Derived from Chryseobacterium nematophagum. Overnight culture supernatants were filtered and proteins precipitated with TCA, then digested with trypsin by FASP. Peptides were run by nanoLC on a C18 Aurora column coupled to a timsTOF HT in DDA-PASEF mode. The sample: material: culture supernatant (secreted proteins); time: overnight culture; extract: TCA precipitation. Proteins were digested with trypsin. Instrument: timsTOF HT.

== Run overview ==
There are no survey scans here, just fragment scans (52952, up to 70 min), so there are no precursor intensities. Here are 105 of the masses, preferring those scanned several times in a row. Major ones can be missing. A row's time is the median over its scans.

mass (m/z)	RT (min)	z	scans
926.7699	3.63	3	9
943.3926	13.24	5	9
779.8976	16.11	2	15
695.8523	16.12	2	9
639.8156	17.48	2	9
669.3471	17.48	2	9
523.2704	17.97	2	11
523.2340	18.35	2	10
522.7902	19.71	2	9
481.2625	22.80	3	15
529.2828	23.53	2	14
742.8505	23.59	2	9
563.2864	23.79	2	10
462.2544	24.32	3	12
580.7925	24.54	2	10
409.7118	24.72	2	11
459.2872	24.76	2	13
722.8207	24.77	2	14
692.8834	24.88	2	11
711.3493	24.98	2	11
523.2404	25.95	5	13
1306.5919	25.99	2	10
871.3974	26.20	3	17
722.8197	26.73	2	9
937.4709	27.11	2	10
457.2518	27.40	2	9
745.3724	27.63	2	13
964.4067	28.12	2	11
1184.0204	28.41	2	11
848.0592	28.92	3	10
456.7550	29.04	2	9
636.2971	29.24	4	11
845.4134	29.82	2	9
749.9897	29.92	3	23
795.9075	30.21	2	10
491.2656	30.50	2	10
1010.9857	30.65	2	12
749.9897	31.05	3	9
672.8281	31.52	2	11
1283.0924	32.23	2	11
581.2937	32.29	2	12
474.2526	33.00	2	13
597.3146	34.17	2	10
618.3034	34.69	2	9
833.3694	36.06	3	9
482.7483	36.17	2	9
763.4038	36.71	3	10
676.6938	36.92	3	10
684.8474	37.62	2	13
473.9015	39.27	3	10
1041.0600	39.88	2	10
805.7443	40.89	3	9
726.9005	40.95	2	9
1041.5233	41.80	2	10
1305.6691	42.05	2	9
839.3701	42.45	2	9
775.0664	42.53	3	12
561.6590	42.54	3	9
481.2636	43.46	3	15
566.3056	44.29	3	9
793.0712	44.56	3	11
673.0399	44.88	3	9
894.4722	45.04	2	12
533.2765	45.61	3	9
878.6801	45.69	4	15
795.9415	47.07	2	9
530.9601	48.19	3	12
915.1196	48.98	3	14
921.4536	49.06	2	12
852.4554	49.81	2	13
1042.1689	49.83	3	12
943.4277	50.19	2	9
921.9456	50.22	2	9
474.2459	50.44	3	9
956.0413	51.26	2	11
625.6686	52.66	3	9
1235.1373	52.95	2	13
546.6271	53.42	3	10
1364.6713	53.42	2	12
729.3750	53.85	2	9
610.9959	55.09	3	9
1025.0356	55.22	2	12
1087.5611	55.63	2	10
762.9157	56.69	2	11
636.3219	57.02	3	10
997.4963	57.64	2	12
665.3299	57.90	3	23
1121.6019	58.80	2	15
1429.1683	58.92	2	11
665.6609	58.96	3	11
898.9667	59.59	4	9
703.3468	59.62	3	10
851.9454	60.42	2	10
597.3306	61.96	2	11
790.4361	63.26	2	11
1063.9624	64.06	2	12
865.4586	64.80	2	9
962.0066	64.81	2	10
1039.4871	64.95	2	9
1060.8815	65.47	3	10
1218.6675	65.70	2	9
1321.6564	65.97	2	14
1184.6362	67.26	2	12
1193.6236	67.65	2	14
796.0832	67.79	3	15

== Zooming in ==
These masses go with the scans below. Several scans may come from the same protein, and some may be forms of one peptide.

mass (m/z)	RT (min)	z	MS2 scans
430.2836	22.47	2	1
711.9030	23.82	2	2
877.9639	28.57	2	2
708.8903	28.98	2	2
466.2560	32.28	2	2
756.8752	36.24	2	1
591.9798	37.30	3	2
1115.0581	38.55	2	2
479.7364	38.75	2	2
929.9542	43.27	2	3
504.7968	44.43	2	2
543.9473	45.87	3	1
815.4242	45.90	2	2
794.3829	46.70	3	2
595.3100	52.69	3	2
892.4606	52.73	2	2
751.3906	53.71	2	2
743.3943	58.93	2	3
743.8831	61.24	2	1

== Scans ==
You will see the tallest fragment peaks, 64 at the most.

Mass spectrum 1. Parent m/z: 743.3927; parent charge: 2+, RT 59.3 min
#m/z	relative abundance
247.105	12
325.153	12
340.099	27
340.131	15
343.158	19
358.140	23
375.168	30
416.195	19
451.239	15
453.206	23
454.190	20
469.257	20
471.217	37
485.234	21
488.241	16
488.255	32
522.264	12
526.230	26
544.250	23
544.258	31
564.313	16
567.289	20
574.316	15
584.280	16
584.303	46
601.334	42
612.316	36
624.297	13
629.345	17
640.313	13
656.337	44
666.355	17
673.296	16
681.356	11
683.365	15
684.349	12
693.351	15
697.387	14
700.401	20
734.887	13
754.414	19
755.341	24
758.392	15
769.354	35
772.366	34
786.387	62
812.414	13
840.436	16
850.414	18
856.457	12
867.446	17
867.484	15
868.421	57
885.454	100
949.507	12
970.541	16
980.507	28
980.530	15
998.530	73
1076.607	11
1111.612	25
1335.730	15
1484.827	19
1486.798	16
Proposed sequence: MGLNQLEVILNNQ
Probability: 99%
Not ruled out: none in contention
Protein: SRPBCC domain-containing protein (D1632_03070, A0A3M7LDZ8)
Ions assigned: 375.168 = y3 | 488.241 = y4 | 601.334 = y5 | 700.401 = y6 | 416.195 = b4 | 544.258 = b5 | 786.387 = b7 | 885.454 = b8 | 998.530 = b9 | 1111.612 = b10 | 358.140 = y3-NH3 | 471.217 = y4-NH3 | 584.303 = y5-NH3 | 683.365 = y6-NH3 | 812.414 = y7-NH3 | 640.313 = b6-NH3 | 769.354 = b7-NH3 | 867.446 = b8-H2O | 868.421 = b8-NH3 | 980.530 = b9-H2O | 758.392 = a7 | 970.541 = a9 | 734.887 = parent-NH3++ | 485.234 = internal NQLE

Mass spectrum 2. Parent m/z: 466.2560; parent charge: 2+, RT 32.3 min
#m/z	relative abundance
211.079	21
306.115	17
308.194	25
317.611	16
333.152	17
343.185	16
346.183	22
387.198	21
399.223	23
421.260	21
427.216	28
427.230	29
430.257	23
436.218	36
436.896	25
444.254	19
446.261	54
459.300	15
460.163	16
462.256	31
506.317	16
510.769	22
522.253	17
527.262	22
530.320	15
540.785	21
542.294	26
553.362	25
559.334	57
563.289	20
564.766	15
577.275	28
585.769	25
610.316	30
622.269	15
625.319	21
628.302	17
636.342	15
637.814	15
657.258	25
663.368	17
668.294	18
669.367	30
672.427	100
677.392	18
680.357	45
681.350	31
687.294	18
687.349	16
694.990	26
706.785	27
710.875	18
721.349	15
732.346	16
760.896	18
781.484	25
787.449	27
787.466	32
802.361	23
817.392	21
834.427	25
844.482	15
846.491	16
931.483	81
Proposed sequence: SGDIIGLEK
Probability: 65%
Not ruled out: other [35%]
Protein: Molecular chaperone GroES (D1632_00595, A0A3M7LG16), if the peptide is right
Ions assigned: 446.261 = y4 | 672.427 = y6 | 787.449 = y7 | 844.482 = y8

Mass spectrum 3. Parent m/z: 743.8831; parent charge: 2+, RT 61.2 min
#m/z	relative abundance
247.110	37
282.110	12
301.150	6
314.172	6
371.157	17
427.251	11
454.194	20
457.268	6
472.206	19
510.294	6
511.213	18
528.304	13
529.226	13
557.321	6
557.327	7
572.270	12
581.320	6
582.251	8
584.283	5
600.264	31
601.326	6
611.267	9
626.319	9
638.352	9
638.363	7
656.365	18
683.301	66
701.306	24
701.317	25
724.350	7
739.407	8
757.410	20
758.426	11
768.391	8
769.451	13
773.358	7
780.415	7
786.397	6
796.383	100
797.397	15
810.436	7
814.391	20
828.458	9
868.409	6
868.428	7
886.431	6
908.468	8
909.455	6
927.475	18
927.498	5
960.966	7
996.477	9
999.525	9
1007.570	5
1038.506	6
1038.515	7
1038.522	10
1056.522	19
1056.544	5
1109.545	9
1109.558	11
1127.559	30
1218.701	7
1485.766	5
Proposed sequence: MGLNQ[Deamidated]LEVILNNQ
Probability: 25%
Not ruled out: MGLN[Deamidated]QLEVILNNQ [15%]; other [60%]
The doubt is over which residue is modified.
Protein: SRPBCC domain-containing protein (D1632_03070, A0A3M7LDZ8), if the peptide is right
Ions assigned, taking the likeliest candidate: 601.326 = y5 | 886.431 = b8 | 999.525 = b9 | 868.428 = b8-H2O

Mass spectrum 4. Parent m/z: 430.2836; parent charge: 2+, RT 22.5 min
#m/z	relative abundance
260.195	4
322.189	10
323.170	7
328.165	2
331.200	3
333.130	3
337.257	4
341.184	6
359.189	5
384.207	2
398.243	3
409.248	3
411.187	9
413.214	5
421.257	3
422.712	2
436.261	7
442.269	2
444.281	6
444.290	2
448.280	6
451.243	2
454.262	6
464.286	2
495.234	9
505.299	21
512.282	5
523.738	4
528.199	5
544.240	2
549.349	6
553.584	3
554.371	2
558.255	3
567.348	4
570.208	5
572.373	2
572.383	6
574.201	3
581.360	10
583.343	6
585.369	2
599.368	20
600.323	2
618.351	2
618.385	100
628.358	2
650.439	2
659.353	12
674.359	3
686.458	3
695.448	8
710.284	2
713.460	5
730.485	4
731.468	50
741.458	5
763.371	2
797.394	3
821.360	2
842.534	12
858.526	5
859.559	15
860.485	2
Proposed sequence: KILGSTIK
Probability: 95%
Not ruled out: none in contention
Protein: Molecular chaperone GroES (D1632_00595, A0A3M7LG16)
Ions assigned: 260.195 = y2 | 448.280 = y4 | 505.299 = y5 | 618.385 = y6 | 731.468 = y7 | 713.460 = b7 | 337.257 = b3-H2O | 583.343 = b6-NH3 | 695.448 = b7-H2O | 859.559 = parent

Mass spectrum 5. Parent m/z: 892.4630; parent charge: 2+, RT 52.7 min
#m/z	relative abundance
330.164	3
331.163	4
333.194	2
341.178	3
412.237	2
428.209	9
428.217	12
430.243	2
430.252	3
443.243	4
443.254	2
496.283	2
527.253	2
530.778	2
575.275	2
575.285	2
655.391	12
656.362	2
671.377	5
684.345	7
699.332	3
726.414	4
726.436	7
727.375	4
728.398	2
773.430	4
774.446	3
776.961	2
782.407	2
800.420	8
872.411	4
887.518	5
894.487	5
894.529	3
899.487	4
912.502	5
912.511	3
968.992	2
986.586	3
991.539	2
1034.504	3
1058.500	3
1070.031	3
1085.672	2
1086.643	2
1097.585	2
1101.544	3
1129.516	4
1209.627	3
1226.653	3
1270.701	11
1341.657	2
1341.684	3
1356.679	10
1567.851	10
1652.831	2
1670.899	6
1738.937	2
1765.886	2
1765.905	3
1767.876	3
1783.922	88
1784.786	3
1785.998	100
Proposed sequence: SELLDQWWAPKPWK
Probability: 90%
Not ruled out: none in contention
Protein: SRPBCC domain-containing protein (D1632_03070, A0A3M7LDZ8)
Ions assigned: 333.194 = y2 | 430.243 = y3 | 655.391 = y5 | 726.436 = y6 | 912.511 = y7 | 1226.653 = y9 | 1341.684 = y10 | 1567.851 = y12 | 330.164 = b3 | 443.254 = b4 | 872.411 = b7 | 1058.500 = b8 | 1129.516 = b9 | 412.237 = y3-H2O | 1209.627 = y9-NH3 | 1101.544 = a9 | 1783.922 = parent

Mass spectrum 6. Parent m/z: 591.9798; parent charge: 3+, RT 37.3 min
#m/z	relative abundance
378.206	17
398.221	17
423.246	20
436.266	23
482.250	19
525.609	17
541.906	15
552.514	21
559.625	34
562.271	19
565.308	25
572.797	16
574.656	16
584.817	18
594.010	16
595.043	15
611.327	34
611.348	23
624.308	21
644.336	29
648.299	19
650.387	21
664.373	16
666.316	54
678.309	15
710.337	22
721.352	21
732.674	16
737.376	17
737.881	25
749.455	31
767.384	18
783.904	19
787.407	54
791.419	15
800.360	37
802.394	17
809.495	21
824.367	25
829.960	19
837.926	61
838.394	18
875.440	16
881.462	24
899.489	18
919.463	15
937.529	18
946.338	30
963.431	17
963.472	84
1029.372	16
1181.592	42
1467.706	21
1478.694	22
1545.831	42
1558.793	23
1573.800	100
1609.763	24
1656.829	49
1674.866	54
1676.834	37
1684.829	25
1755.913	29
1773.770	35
Proposed sequence: VTVNIHFPTVEDM[Oxidation]KK
Probability: 99%
Not ruled out: none in contention
Protein: SRPBCC domain-containing protein (D1632_03070, A0A3M7LDZ8)
Ions assigned: 666.316 = y5 | 963.472 = y8 | 482.250 = y8++ | 624.308 = y10++ | 737.881 = y12++ | 1573.800 = y13 | 787.407 = y13++ | 1674.866 = y14 | 837.926 = y14++ | 664.373 = b6 | 648.299 = y5-H2O | 899.489 = y8-CH4SO | 1656.829 = y14-H2O | 398.221 = internal IHF

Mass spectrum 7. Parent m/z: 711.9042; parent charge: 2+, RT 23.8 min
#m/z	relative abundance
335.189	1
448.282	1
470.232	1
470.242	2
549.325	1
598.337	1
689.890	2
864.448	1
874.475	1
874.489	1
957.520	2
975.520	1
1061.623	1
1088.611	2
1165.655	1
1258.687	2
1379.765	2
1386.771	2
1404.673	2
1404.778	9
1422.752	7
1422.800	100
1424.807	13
Proposed sequence: TRPDKIYTISTK
Probability: 90%
Not ruled out: none in contention
Protein: Molecular chaperone GroES (D1632_00595, A0A3M7LG16)
Ions assigned: 335.189 = y3 | 448.282 = y4 | 549.325 = y5 | 1165.655 = y10 | 470.232 = b4 | 598.337 = b5 | 874.475 = b7 | 975.520 = b8 | 1088.611 = b9 | 957.520 = b8-H2O | 1258.687 = b11-H2O | 1422.800 = parent

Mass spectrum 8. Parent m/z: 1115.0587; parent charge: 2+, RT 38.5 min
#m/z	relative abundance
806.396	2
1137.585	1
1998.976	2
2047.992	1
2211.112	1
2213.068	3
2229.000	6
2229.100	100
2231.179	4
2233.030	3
Proposed sequence: MVNQTNQLYIFASSDKNQK
Probability: 60%
Not ruled out: other [40%]
Protein: Molecular chaperone GroES (D1632_00595, A0A3M7LG16), if the peptide is right
Ions assigned: 806.396 = y7 | 1137.585 = y10 | 1998.976 = y17 | 2229.100 = parent

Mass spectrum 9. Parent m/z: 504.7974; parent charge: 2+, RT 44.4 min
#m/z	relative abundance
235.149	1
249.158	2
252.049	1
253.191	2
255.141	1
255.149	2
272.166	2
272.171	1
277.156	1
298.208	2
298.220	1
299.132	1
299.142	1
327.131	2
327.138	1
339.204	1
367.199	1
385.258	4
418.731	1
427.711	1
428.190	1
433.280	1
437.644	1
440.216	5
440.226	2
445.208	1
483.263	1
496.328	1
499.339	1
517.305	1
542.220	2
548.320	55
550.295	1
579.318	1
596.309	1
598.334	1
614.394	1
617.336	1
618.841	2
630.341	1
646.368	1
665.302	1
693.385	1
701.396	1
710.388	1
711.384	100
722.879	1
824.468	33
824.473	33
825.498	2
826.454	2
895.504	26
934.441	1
Proposed sequence: LALYYLPR
Probability: 99%
Not ruled out: none in contention
Protein: Molecular chaperone GroES (D1632_00595, A0A3M7LG16)
Ions assigned: 272.171 = y2 | 385.258 = y3 | 548.320 = y4 | 711.384 = y5 | 824.468 = y6 | 895.504 = y7 | 255.149 = y2-NH3 | 249.158 = internal LY-CO | 277.156 = internal LY | 440.216 = internal LYY

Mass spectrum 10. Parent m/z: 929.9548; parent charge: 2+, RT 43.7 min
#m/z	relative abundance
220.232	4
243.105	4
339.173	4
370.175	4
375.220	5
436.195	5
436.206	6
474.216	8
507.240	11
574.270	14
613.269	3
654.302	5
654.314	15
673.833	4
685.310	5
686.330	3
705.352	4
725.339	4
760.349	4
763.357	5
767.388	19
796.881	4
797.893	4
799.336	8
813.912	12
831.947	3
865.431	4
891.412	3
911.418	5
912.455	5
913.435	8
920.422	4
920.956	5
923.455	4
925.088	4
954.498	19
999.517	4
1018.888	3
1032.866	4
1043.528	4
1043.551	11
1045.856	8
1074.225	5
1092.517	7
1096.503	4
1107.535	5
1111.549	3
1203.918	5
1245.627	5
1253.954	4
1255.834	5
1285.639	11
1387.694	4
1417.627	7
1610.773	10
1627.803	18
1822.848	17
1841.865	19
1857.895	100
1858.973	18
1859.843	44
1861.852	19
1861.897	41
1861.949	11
Proposed sequence: MVNQTNQLYIFASSDK
Probability: 90%
Not ruled out: none in contention
Protein: Molecular chaperone GroES (D1632_00595, A0A3M7LG16)
Ions assigned: 436.206 = y4 | 507.240 = y5 | 654.314 = y6 | 767.388 = y7 | 1043.551 = y9 | 1285.639 = y11 | 574.270 = b5 | 1092.517 = b9 | 912.455 = y8-H2O | 913.435 = y8-NH3 | 1610.773 = y14-H2O | 799.336 = b7-NH3 | 920.956 = parent-H2O++

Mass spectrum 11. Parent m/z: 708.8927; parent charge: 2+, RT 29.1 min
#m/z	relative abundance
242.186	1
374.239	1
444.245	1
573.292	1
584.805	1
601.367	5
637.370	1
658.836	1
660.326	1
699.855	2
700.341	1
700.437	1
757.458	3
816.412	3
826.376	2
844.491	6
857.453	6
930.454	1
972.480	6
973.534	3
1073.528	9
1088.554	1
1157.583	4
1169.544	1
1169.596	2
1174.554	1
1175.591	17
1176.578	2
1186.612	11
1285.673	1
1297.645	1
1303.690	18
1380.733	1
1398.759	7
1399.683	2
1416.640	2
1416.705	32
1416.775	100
Proposed sequence: IKSDESGVGGLNLK
Probability: 99%
Not ruled out: none in contention
Protein: Molecular chaperone GroES (D1632_00595, A0A3M7LG16)
Ions assigned: 374.239 = y3 | 601.367 = y6 | 700.437 = y7 | 757.458 = y8 | 844.491 = y9 | 973.534 = y10 | 1088.554 = y11 | 1175.591 = y12 | 1303.690 = y13 | 242.186 = b2 | 444.245 = b4 | 573.292 = b5 | 660.326 = b6 | 816.412 = b8 | 930.454 = b10 | 1157.583 = b12 | 1285.673 = y13-H2O | 1416.775 = parent
Further peaks fit a co-eluting peptide: TELTDGYNKFTK, charge 2, m/z 708.86; its peaks: 637.370 = y5 | 857.453 = y7 | 972.480 = y8 | 1073.528 = y9 | 1169.544 = b10 | 1186.612 = y10

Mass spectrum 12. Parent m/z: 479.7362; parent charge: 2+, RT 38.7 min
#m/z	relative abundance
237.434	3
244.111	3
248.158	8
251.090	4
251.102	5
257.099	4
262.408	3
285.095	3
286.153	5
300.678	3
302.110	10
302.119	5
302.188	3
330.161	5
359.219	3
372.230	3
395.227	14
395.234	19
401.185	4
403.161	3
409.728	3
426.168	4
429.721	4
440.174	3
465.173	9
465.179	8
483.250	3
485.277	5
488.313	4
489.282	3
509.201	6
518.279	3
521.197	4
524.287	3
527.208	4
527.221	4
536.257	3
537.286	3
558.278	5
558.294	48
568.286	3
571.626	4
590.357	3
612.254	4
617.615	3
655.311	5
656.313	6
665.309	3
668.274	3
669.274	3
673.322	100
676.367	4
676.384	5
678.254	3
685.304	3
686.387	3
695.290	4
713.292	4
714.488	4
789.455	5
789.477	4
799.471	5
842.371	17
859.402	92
Proposed sequence: VWDYFTK
Probability: 99%
Not ruled out: none in contention
Protein: SRPBCC domain-containing protein (D1632_03070, A0A3M7LDZ8)
Ions assigned: 248.158 = y2 | 395.227 = y3 | 558.294 = y4 | 673.322 = y5 | 859.402 = y6 | 286.153 = b2 | 401.185 = b3 | 655.311 = y5-H2O | 842.371 = y6-NH3 | 426.168 = internal DYF | 465.179 = internal WDY

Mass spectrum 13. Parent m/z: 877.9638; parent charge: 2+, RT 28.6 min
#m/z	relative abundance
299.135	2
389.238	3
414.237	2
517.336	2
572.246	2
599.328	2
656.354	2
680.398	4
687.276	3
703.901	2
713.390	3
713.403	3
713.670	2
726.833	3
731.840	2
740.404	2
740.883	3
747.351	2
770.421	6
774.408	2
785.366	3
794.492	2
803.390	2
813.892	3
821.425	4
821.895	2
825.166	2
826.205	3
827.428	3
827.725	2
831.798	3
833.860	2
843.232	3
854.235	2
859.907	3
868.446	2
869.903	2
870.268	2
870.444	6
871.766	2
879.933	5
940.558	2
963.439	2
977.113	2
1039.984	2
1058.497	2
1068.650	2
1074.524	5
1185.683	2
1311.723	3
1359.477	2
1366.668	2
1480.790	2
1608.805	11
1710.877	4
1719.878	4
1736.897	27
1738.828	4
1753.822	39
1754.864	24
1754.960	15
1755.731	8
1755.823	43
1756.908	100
Proposed sequence: TNNNQDKFLYKIEK
Probability: 90%
Not ruled out: none in contention
Protein: Molecular chaperone GroES (D1632_00595, A0A3M7LG16)
Ions assigned: 389.238 = y3 | 517.336 = y4 | 680.398 = y5 | 940.558 = y7 | 1068.650 = y8 | 1311.723 = y10 | 713.390 = y11++ | 770.421 = y12++ | 827.428 = y13++ | 572.246 = b5 | 687.276 = b6 | 1366.668 = b11 | 1608.805 = b13 | 1058.497 = b9-NH3

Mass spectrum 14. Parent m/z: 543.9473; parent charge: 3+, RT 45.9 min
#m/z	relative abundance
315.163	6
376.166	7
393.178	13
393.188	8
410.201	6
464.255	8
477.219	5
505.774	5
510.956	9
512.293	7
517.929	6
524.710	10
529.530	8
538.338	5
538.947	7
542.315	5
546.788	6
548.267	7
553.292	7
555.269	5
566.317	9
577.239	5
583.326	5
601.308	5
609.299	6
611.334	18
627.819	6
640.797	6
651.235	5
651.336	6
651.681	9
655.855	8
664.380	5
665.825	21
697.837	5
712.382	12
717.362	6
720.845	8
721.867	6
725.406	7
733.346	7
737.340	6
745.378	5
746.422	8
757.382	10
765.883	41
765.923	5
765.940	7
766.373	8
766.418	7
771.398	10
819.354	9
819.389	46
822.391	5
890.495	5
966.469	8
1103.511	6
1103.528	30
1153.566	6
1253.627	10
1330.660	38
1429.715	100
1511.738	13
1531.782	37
Compared with scan 6, the neutral mass is about 144.10 Da lighter. Shared peaks include scan 6's b6. Shifted by that mass, divided by the ion's charge: scan 6's y8 to 819.389 (y7 here), y8++ to 410.201 (y7++ here), y12++ to 665.825 (y11++ here), y13 to 1429.715 (y12 here), y14++ to 765.883 (y13++ here).
Proposed sequence: VTVNIHFPTVEDMK
Probability: 99%
Not ruled out: none in contention
Protein: SRPBCC domain-containing protein (D1632_03070, A0A3M7LDZ8)
Ions assigned: 393.178 = y3 | 819.389 = y7 | 410.201 = y7++ | 966.469 = y8 | 1103.511 = y9 | 1330.660 = y11 | 665.825 = y11++ | 1429.715 = y12 | 765.883 = y13++ | 664.380 = b6 | 757.382 = y13-NH3++ | 890.495 = b8-H2O | 733.346 = b13-H2O++ | 315.163 = internal TVN

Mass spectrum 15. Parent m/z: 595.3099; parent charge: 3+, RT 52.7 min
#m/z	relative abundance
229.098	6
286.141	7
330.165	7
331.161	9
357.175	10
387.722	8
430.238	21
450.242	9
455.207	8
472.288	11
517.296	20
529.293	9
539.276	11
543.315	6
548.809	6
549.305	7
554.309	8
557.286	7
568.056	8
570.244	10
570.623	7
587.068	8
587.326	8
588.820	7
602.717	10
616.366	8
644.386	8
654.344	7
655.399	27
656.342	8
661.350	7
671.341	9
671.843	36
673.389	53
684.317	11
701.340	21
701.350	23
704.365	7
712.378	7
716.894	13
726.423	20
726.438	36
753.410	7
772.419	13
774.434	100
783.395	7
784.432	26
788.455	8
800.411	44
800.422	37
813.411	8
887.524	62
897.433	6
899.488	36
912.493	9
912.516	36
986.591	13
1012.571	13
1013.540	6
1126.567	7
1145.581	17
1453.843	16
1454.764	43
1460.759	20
Same neutral mass as scan 5, at another charge and at about the same time. The peaks in common include that scan's b3, y3, y5, y6 and y7.
Proposed sequence: SELLDQWWAPKPWK
Probability: 99%
Not ruled out: none in contention
Protein: SRPBCC domain-containing protein (D1632_03070, A0A3M7LDZ8)
Ions assigned: 430.238 = y3 | 655.399 = y5 | 726.423 = y6 | 912.516 = y7 | 671.341 = y10++ | 1454.764 = y11 | 784.432 = y12++ | 330.165 = b3
Further peaks fit a co-eluting peptide: SKDIEQVVITGVADIAK, charge 3, m/z 596.00; its peaks: 331.161 = b3 | 517.296 = y5 | 616.366 = y6 | 673.389 = y7 | 701.350 = b6 | 774.434 = y8 | 800.422 = b7 | 887.524 = y9 | 899.488 = b8 | 986.591 = y10 | 1012.571 = b9

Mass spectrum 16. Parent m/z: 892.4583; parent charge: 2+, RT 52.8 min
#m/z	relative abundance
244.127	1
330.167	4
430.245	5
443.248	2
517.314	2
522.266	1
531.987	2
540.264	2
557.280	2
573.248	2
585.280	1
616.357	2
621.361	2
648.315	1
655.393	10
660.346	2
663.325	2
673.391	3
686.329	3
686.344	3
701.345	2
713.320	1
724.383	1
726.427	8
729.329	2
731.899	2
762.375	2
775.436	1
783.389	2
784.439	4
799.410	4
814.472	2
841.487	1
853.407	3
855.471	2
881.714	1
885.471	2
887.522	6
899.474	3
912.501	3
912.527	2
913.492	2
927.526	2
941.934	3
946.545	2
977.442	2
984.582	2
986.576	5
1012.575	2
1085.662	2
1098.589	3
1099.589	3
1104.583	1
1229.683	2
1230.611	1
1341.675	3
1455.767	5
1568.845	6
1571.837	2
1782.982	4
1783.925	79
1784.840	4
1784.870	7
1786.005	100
The same neutral mass as scan 15, at another charge and at about the same time. Recurring here: that scan's b3, y3, y5, y6, y7 and y12++.
Proposed sequence: SELLDQWWAPKPWK
Probability: 90%
Not ruled out: none in contention
Protein: SRPBCC domain-containing protein (D1632_03070, A0A3M7LDZ8)
Ions assigned: 430.245 = y3 | 655.393 = y5 | 726.427 = y6 | 912.501 = y7 | 1098.589 = y8 | 1341.675 = y10 | 784.439 = y12++ | 330.167 = b3 | 443.248 = b4 | 686.329 = b6 | 540.264 = b5-H2O | 1783.925 = parent | 1099.589 = y8 13C

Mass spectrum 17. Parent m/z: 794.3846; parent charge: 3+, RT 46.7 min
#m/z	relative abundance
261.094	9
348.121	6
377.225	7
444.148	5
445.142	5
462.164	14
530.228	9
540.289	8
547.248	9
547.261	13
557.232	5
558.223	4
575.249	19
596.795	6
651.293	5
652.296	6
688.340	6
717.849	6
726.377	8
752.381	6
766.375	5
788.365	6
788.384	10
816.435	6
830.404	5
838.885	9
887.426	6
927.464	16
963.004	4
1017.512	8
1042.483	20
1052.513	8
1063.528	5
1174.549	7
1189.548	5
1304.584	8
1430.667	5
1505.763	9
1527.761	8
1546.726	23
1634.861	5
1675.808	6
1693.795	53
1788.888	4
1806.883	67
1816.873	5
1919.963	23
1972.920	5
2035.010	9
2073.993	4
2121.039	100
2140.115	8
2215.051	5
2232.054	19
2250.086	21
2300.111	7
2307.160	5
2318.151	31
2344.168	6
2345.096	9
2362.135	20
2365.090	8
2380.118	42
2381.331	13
Proposed sequence: MESNIIFNKDFDSNSVYVMK
Probability: 99%
Not ruled out: none in contention
Protein: SRPBCC domain-containing protein (D1632_03070, A0A3M7LDZ8)
Ions assigned: 377.225 = y3 | 540.289 = y4 | 726.377 = y6 | 927.464 = y8 | 1042.483 = y9 | 1189.548 = y10 | 1304.584 = y11 | 1546.726 = y13 | 1693.795 = y14 | 1806.883 = y15 | 1919.963 = y16 | 1017.512 = y17++ | 2121.039 = y18 | 2250.086 = y19 | 261.094 = b2 | 348.121 = b3 | 462.164 = b4 | 575.249 = b5 | 688.340 = b6 | 596.795 = b10++ | 1675.808 = y14-H2O | 838.885 = y14-NH3++ | 1788.888 = y15-H2O | 1052.513 = y18-NH3++ | 2232.054 = y19-H2O | 444.148 = b4-H2O | 445.142 = b4-NH3 | 557.232 = b5-H2O | 558.223 = b5-NH3 | 1174.549 = b10-H2O | 788.365 = parent-H2O+++

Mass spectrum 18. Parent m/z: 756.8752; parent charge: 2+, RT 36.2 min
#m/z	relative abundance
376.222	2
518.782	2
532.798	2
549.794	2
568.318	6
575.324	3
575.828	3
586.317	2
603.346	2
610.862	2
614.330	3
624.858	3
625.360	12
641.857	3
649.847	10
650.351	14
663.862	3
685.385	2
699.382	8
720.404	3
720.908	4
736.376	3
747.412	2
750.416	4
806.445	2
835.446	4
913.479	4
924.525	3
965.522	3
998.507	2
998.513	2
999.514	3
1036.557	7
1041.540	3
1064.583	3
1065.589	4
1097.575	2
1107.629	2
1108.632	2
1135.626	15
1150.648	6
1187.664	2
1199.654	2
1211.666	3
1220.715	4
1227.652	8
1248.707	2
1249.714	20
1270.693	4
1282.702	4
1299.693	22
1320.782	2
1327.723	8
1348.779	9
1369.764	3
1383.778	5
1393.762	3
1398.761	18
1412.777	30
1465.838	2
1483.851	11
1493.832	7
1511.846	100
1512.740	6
Proposed sequence: LGDDAQYFQVSAAK
Probability: 90%
Not ruled out: none in contention
Protein: Molecular chaperone GroES (D1632_00595, A0A3M7LG16)
Ions assigned: 376.222 = y4 | 603.346 = y6 | 750.416 = y7 | 913.479 = y8 | 1041.540 = y9 | 586.317 = y6-NH3 | 1512.740 = parent

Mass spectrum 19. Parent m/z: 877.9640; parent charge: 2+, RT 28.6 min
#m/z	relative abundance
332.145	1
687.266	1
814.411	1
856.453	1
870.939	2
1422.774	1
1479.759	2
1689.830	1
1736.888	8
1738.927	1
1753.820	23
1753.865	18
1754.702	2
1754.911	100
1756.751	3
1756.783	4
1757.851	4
Proposed sequence: TNNNQDKFLYKIEK
Probability: 60%
Not ruled out: other [40%]
Protein: Molecular chaperone GroES (D1632_00595, A0A3M7LG16), if the peptide is right
Ions assigned: 687.266 = b6 | 1479.759 = b12 | 1754.911 = parent

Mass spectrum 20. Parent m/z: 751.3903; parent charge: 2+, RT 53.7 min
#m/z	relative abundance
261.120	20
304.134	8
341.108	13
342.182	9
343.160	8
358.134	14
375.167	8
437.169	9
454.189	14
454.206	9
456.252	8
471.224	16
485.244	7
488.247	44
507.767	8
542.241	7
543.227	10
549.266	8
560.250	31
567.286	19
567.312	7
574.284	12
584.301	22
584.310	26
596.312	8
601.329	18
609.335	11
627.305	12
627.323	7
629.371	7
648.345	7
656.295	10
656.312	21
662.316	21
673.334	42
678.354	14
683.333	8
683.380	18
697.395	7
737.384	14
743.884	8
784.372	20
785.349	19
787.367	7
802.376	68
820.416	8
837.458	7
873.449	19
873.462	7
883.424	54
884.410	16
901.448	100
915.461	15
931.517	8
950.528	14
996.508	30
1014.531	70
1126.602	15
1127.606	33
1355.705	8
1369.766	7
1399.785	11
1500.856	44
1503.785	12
Against scan 1, this peptide measures about 16.00 Da heavier. Recurring here: that scan's y3, y4 and y5. Moved by the same mass: that scan's b5 to 560.250, b7 to 802.376, b8 to 901.448, b9 to 1014.531, b10 to 1127.606.
Proposed sequence: M[Oxidation]GLNQLEVILNNQ
Probability: 99%
Not ruled out: none in contention
Protein: SRPBCC domain-containing protein (D1632_03070, A0A3M7LDZ8)
Ions assigned: 261.120 = y2 | 375.167 = y3 | 488.247 = y4 | 601.329 = y5 | 560.250 = b5 | 673.334 = b6 | 802.376 = b7 | 901.448 = b8 | 1014.531 = b9 | 1127.606 = b10 | 1355.705 = b12 | 358.134 = y3-NH3 | 471.224 = y4-NH3 | 584.301 = y5-NH3 | 683.380 = y6-NH3 | 542.241 = b5-H2O | 543.227 = b5-NH3 | 609.335 = b6-CH4SO | 656.312 = b6-NH3 | 784.372 = b7-H2O | 785.349 = b7-NH3 | 950.528 = b9-CH4SO | 873.449 = a8

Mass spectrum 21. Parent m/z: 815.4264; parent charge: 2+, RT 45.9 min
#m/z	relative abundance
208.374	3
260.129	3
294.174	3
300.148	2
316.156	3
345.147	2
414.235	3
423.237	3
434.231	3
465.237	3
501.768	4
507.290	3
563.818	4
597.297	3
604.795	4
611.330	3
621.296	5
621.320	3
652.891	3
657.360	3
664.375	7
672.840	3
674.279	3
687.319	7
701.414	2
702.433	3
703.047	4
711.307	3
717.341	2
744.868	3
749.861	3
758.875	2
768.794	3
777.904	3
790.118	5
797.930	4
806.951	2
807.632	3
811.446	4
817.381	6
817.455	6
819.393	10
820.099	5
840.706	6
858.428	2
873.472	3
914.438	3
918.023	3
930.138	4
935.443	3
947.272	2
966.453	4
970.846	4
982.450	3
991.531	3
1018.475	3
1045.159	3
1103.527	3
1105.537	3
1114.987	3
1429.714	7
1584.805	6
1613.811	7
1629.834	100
Same neutral mass as scan 14, at another charge and at about the same time. Recurring here: scan 14's b6, y7, y8, y9 and y12.
Proposed sequence: VTVNIHFPTVEDMK
Probability: 90%
Not ruled out: none in contention
Protein: SRPBCC domain-containing protein (D1632_03070, A0A3M7LDZ8)
Ions assigned: 621.296 = y5 | 819.393 = y7 | 966.453 = y8 | 1103.527 = y9 | 1429.714 = y12 | 414.235 = b4 | 664.375 = b6 | 811.446 = b7 | 991.531 = b9-H2O | 1629.834 = parent

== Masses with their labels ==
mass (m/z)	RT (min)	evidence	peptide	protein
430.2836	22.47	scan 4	KILGSTIK	Molecular chaperone GroES (A0A3M7LG16)
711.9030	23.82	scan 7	TRPDKIYTISTK	Molecular chaperone GroES (A0A3M7LG16)
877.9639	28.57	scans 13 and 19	TNNNQDKFLYKIEK	Molecular chaperone GroES (A0A3M7LG16)
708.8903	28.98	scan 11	IKSDESGVGGLNLK	Molecular chaperone GroES (A0A3M7LG16)
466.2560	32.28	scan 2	SGDIIGLEK (uncertain)	Molecular chaperone GroES (A0A3M7LG16), if the peptide is right
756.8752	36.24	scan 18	LGDDAQYFQVSAAK	Molecular chaperone GroES (A0A3M7LG16)
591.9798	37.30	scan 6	VTVNIHFPTVEDM[Oxidation]KK	SRPBCC domain-containing protein (A0A3M7LDZ8)
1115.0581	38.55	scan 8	MVNQTNQLYIFASSDKNQK (uncertain)	Molecular chaperone GroES (A0A3M7LG16), if the peptide is right
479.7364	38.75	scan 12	VWDYFTK	SRPBCC domain-containing protein (A0A3M7LDZ8)
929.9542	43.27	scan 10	MVNQTNQLYIFASSDK	Molecular chaperone GroES (A0A3M7LG16)
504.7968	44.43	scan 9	LALYYLPR	Molecular chaperone GroES (A0A3M7LG16)
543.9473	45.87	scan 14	VTVNIHFPTVEDMK	SRPBCC domain-containing protein (A0A3M7LDZ8)
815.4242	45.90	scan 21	VTVNIHFPTVEDMK	SRPBCC domain-containing protein (A0A3M7LDZ8)
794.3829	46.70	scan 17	MESNIIFNKDFDSNSVYVMK	SRPBCC domain-containing protein (A0A3M7LDZ8)
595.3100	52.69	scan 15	SELLDQWWAPKPWK	SRPBCC domain-containing protein (A0A3M7LDZ8)
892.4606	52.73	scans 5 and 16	SELLDQWWAPKPWK	SRPBCC domain-containing protein (A0A3M7LDZ8)
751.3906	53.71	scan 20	M[Oxidation]GLNQLEVILNNQ	SRPBCC domain-containing protein (A0A3M7LDZ8)
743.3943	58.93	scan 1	MGLNQLEVILNNQ	SRPBCC domain-containing protein (A0A3M7LDZ8)
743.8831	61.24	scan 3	MGLNQ[Deamidated]LEVILNNQ (only a guess)	SRPBCC domain-containing protein (A0A3M7LDZ8), if the peptide is right

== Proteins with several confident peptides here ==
- Scans 1, 5, 6, 12, 14, 15, 16, 17, 20 and 21: 6 peptides of SRPBCC domain-containing protein (D1632_03070, A0A3M7LDZ8). These scans cover residues 1-20, 29-49, 125-139 and 151-163 of its 163 residues. Scan 3 may belong here too.
- Scans 4, 7, 9, 10, 11, 13 and 18: 7 peptides of Molecular chaperone GroES (D1632_00595, A0A3M7LG16). These scans cover residues 29-42, 103-110, 113-128, 151-170 and 175-202 of its 230 residues. Scans 2, 8 and 19 may belong here too.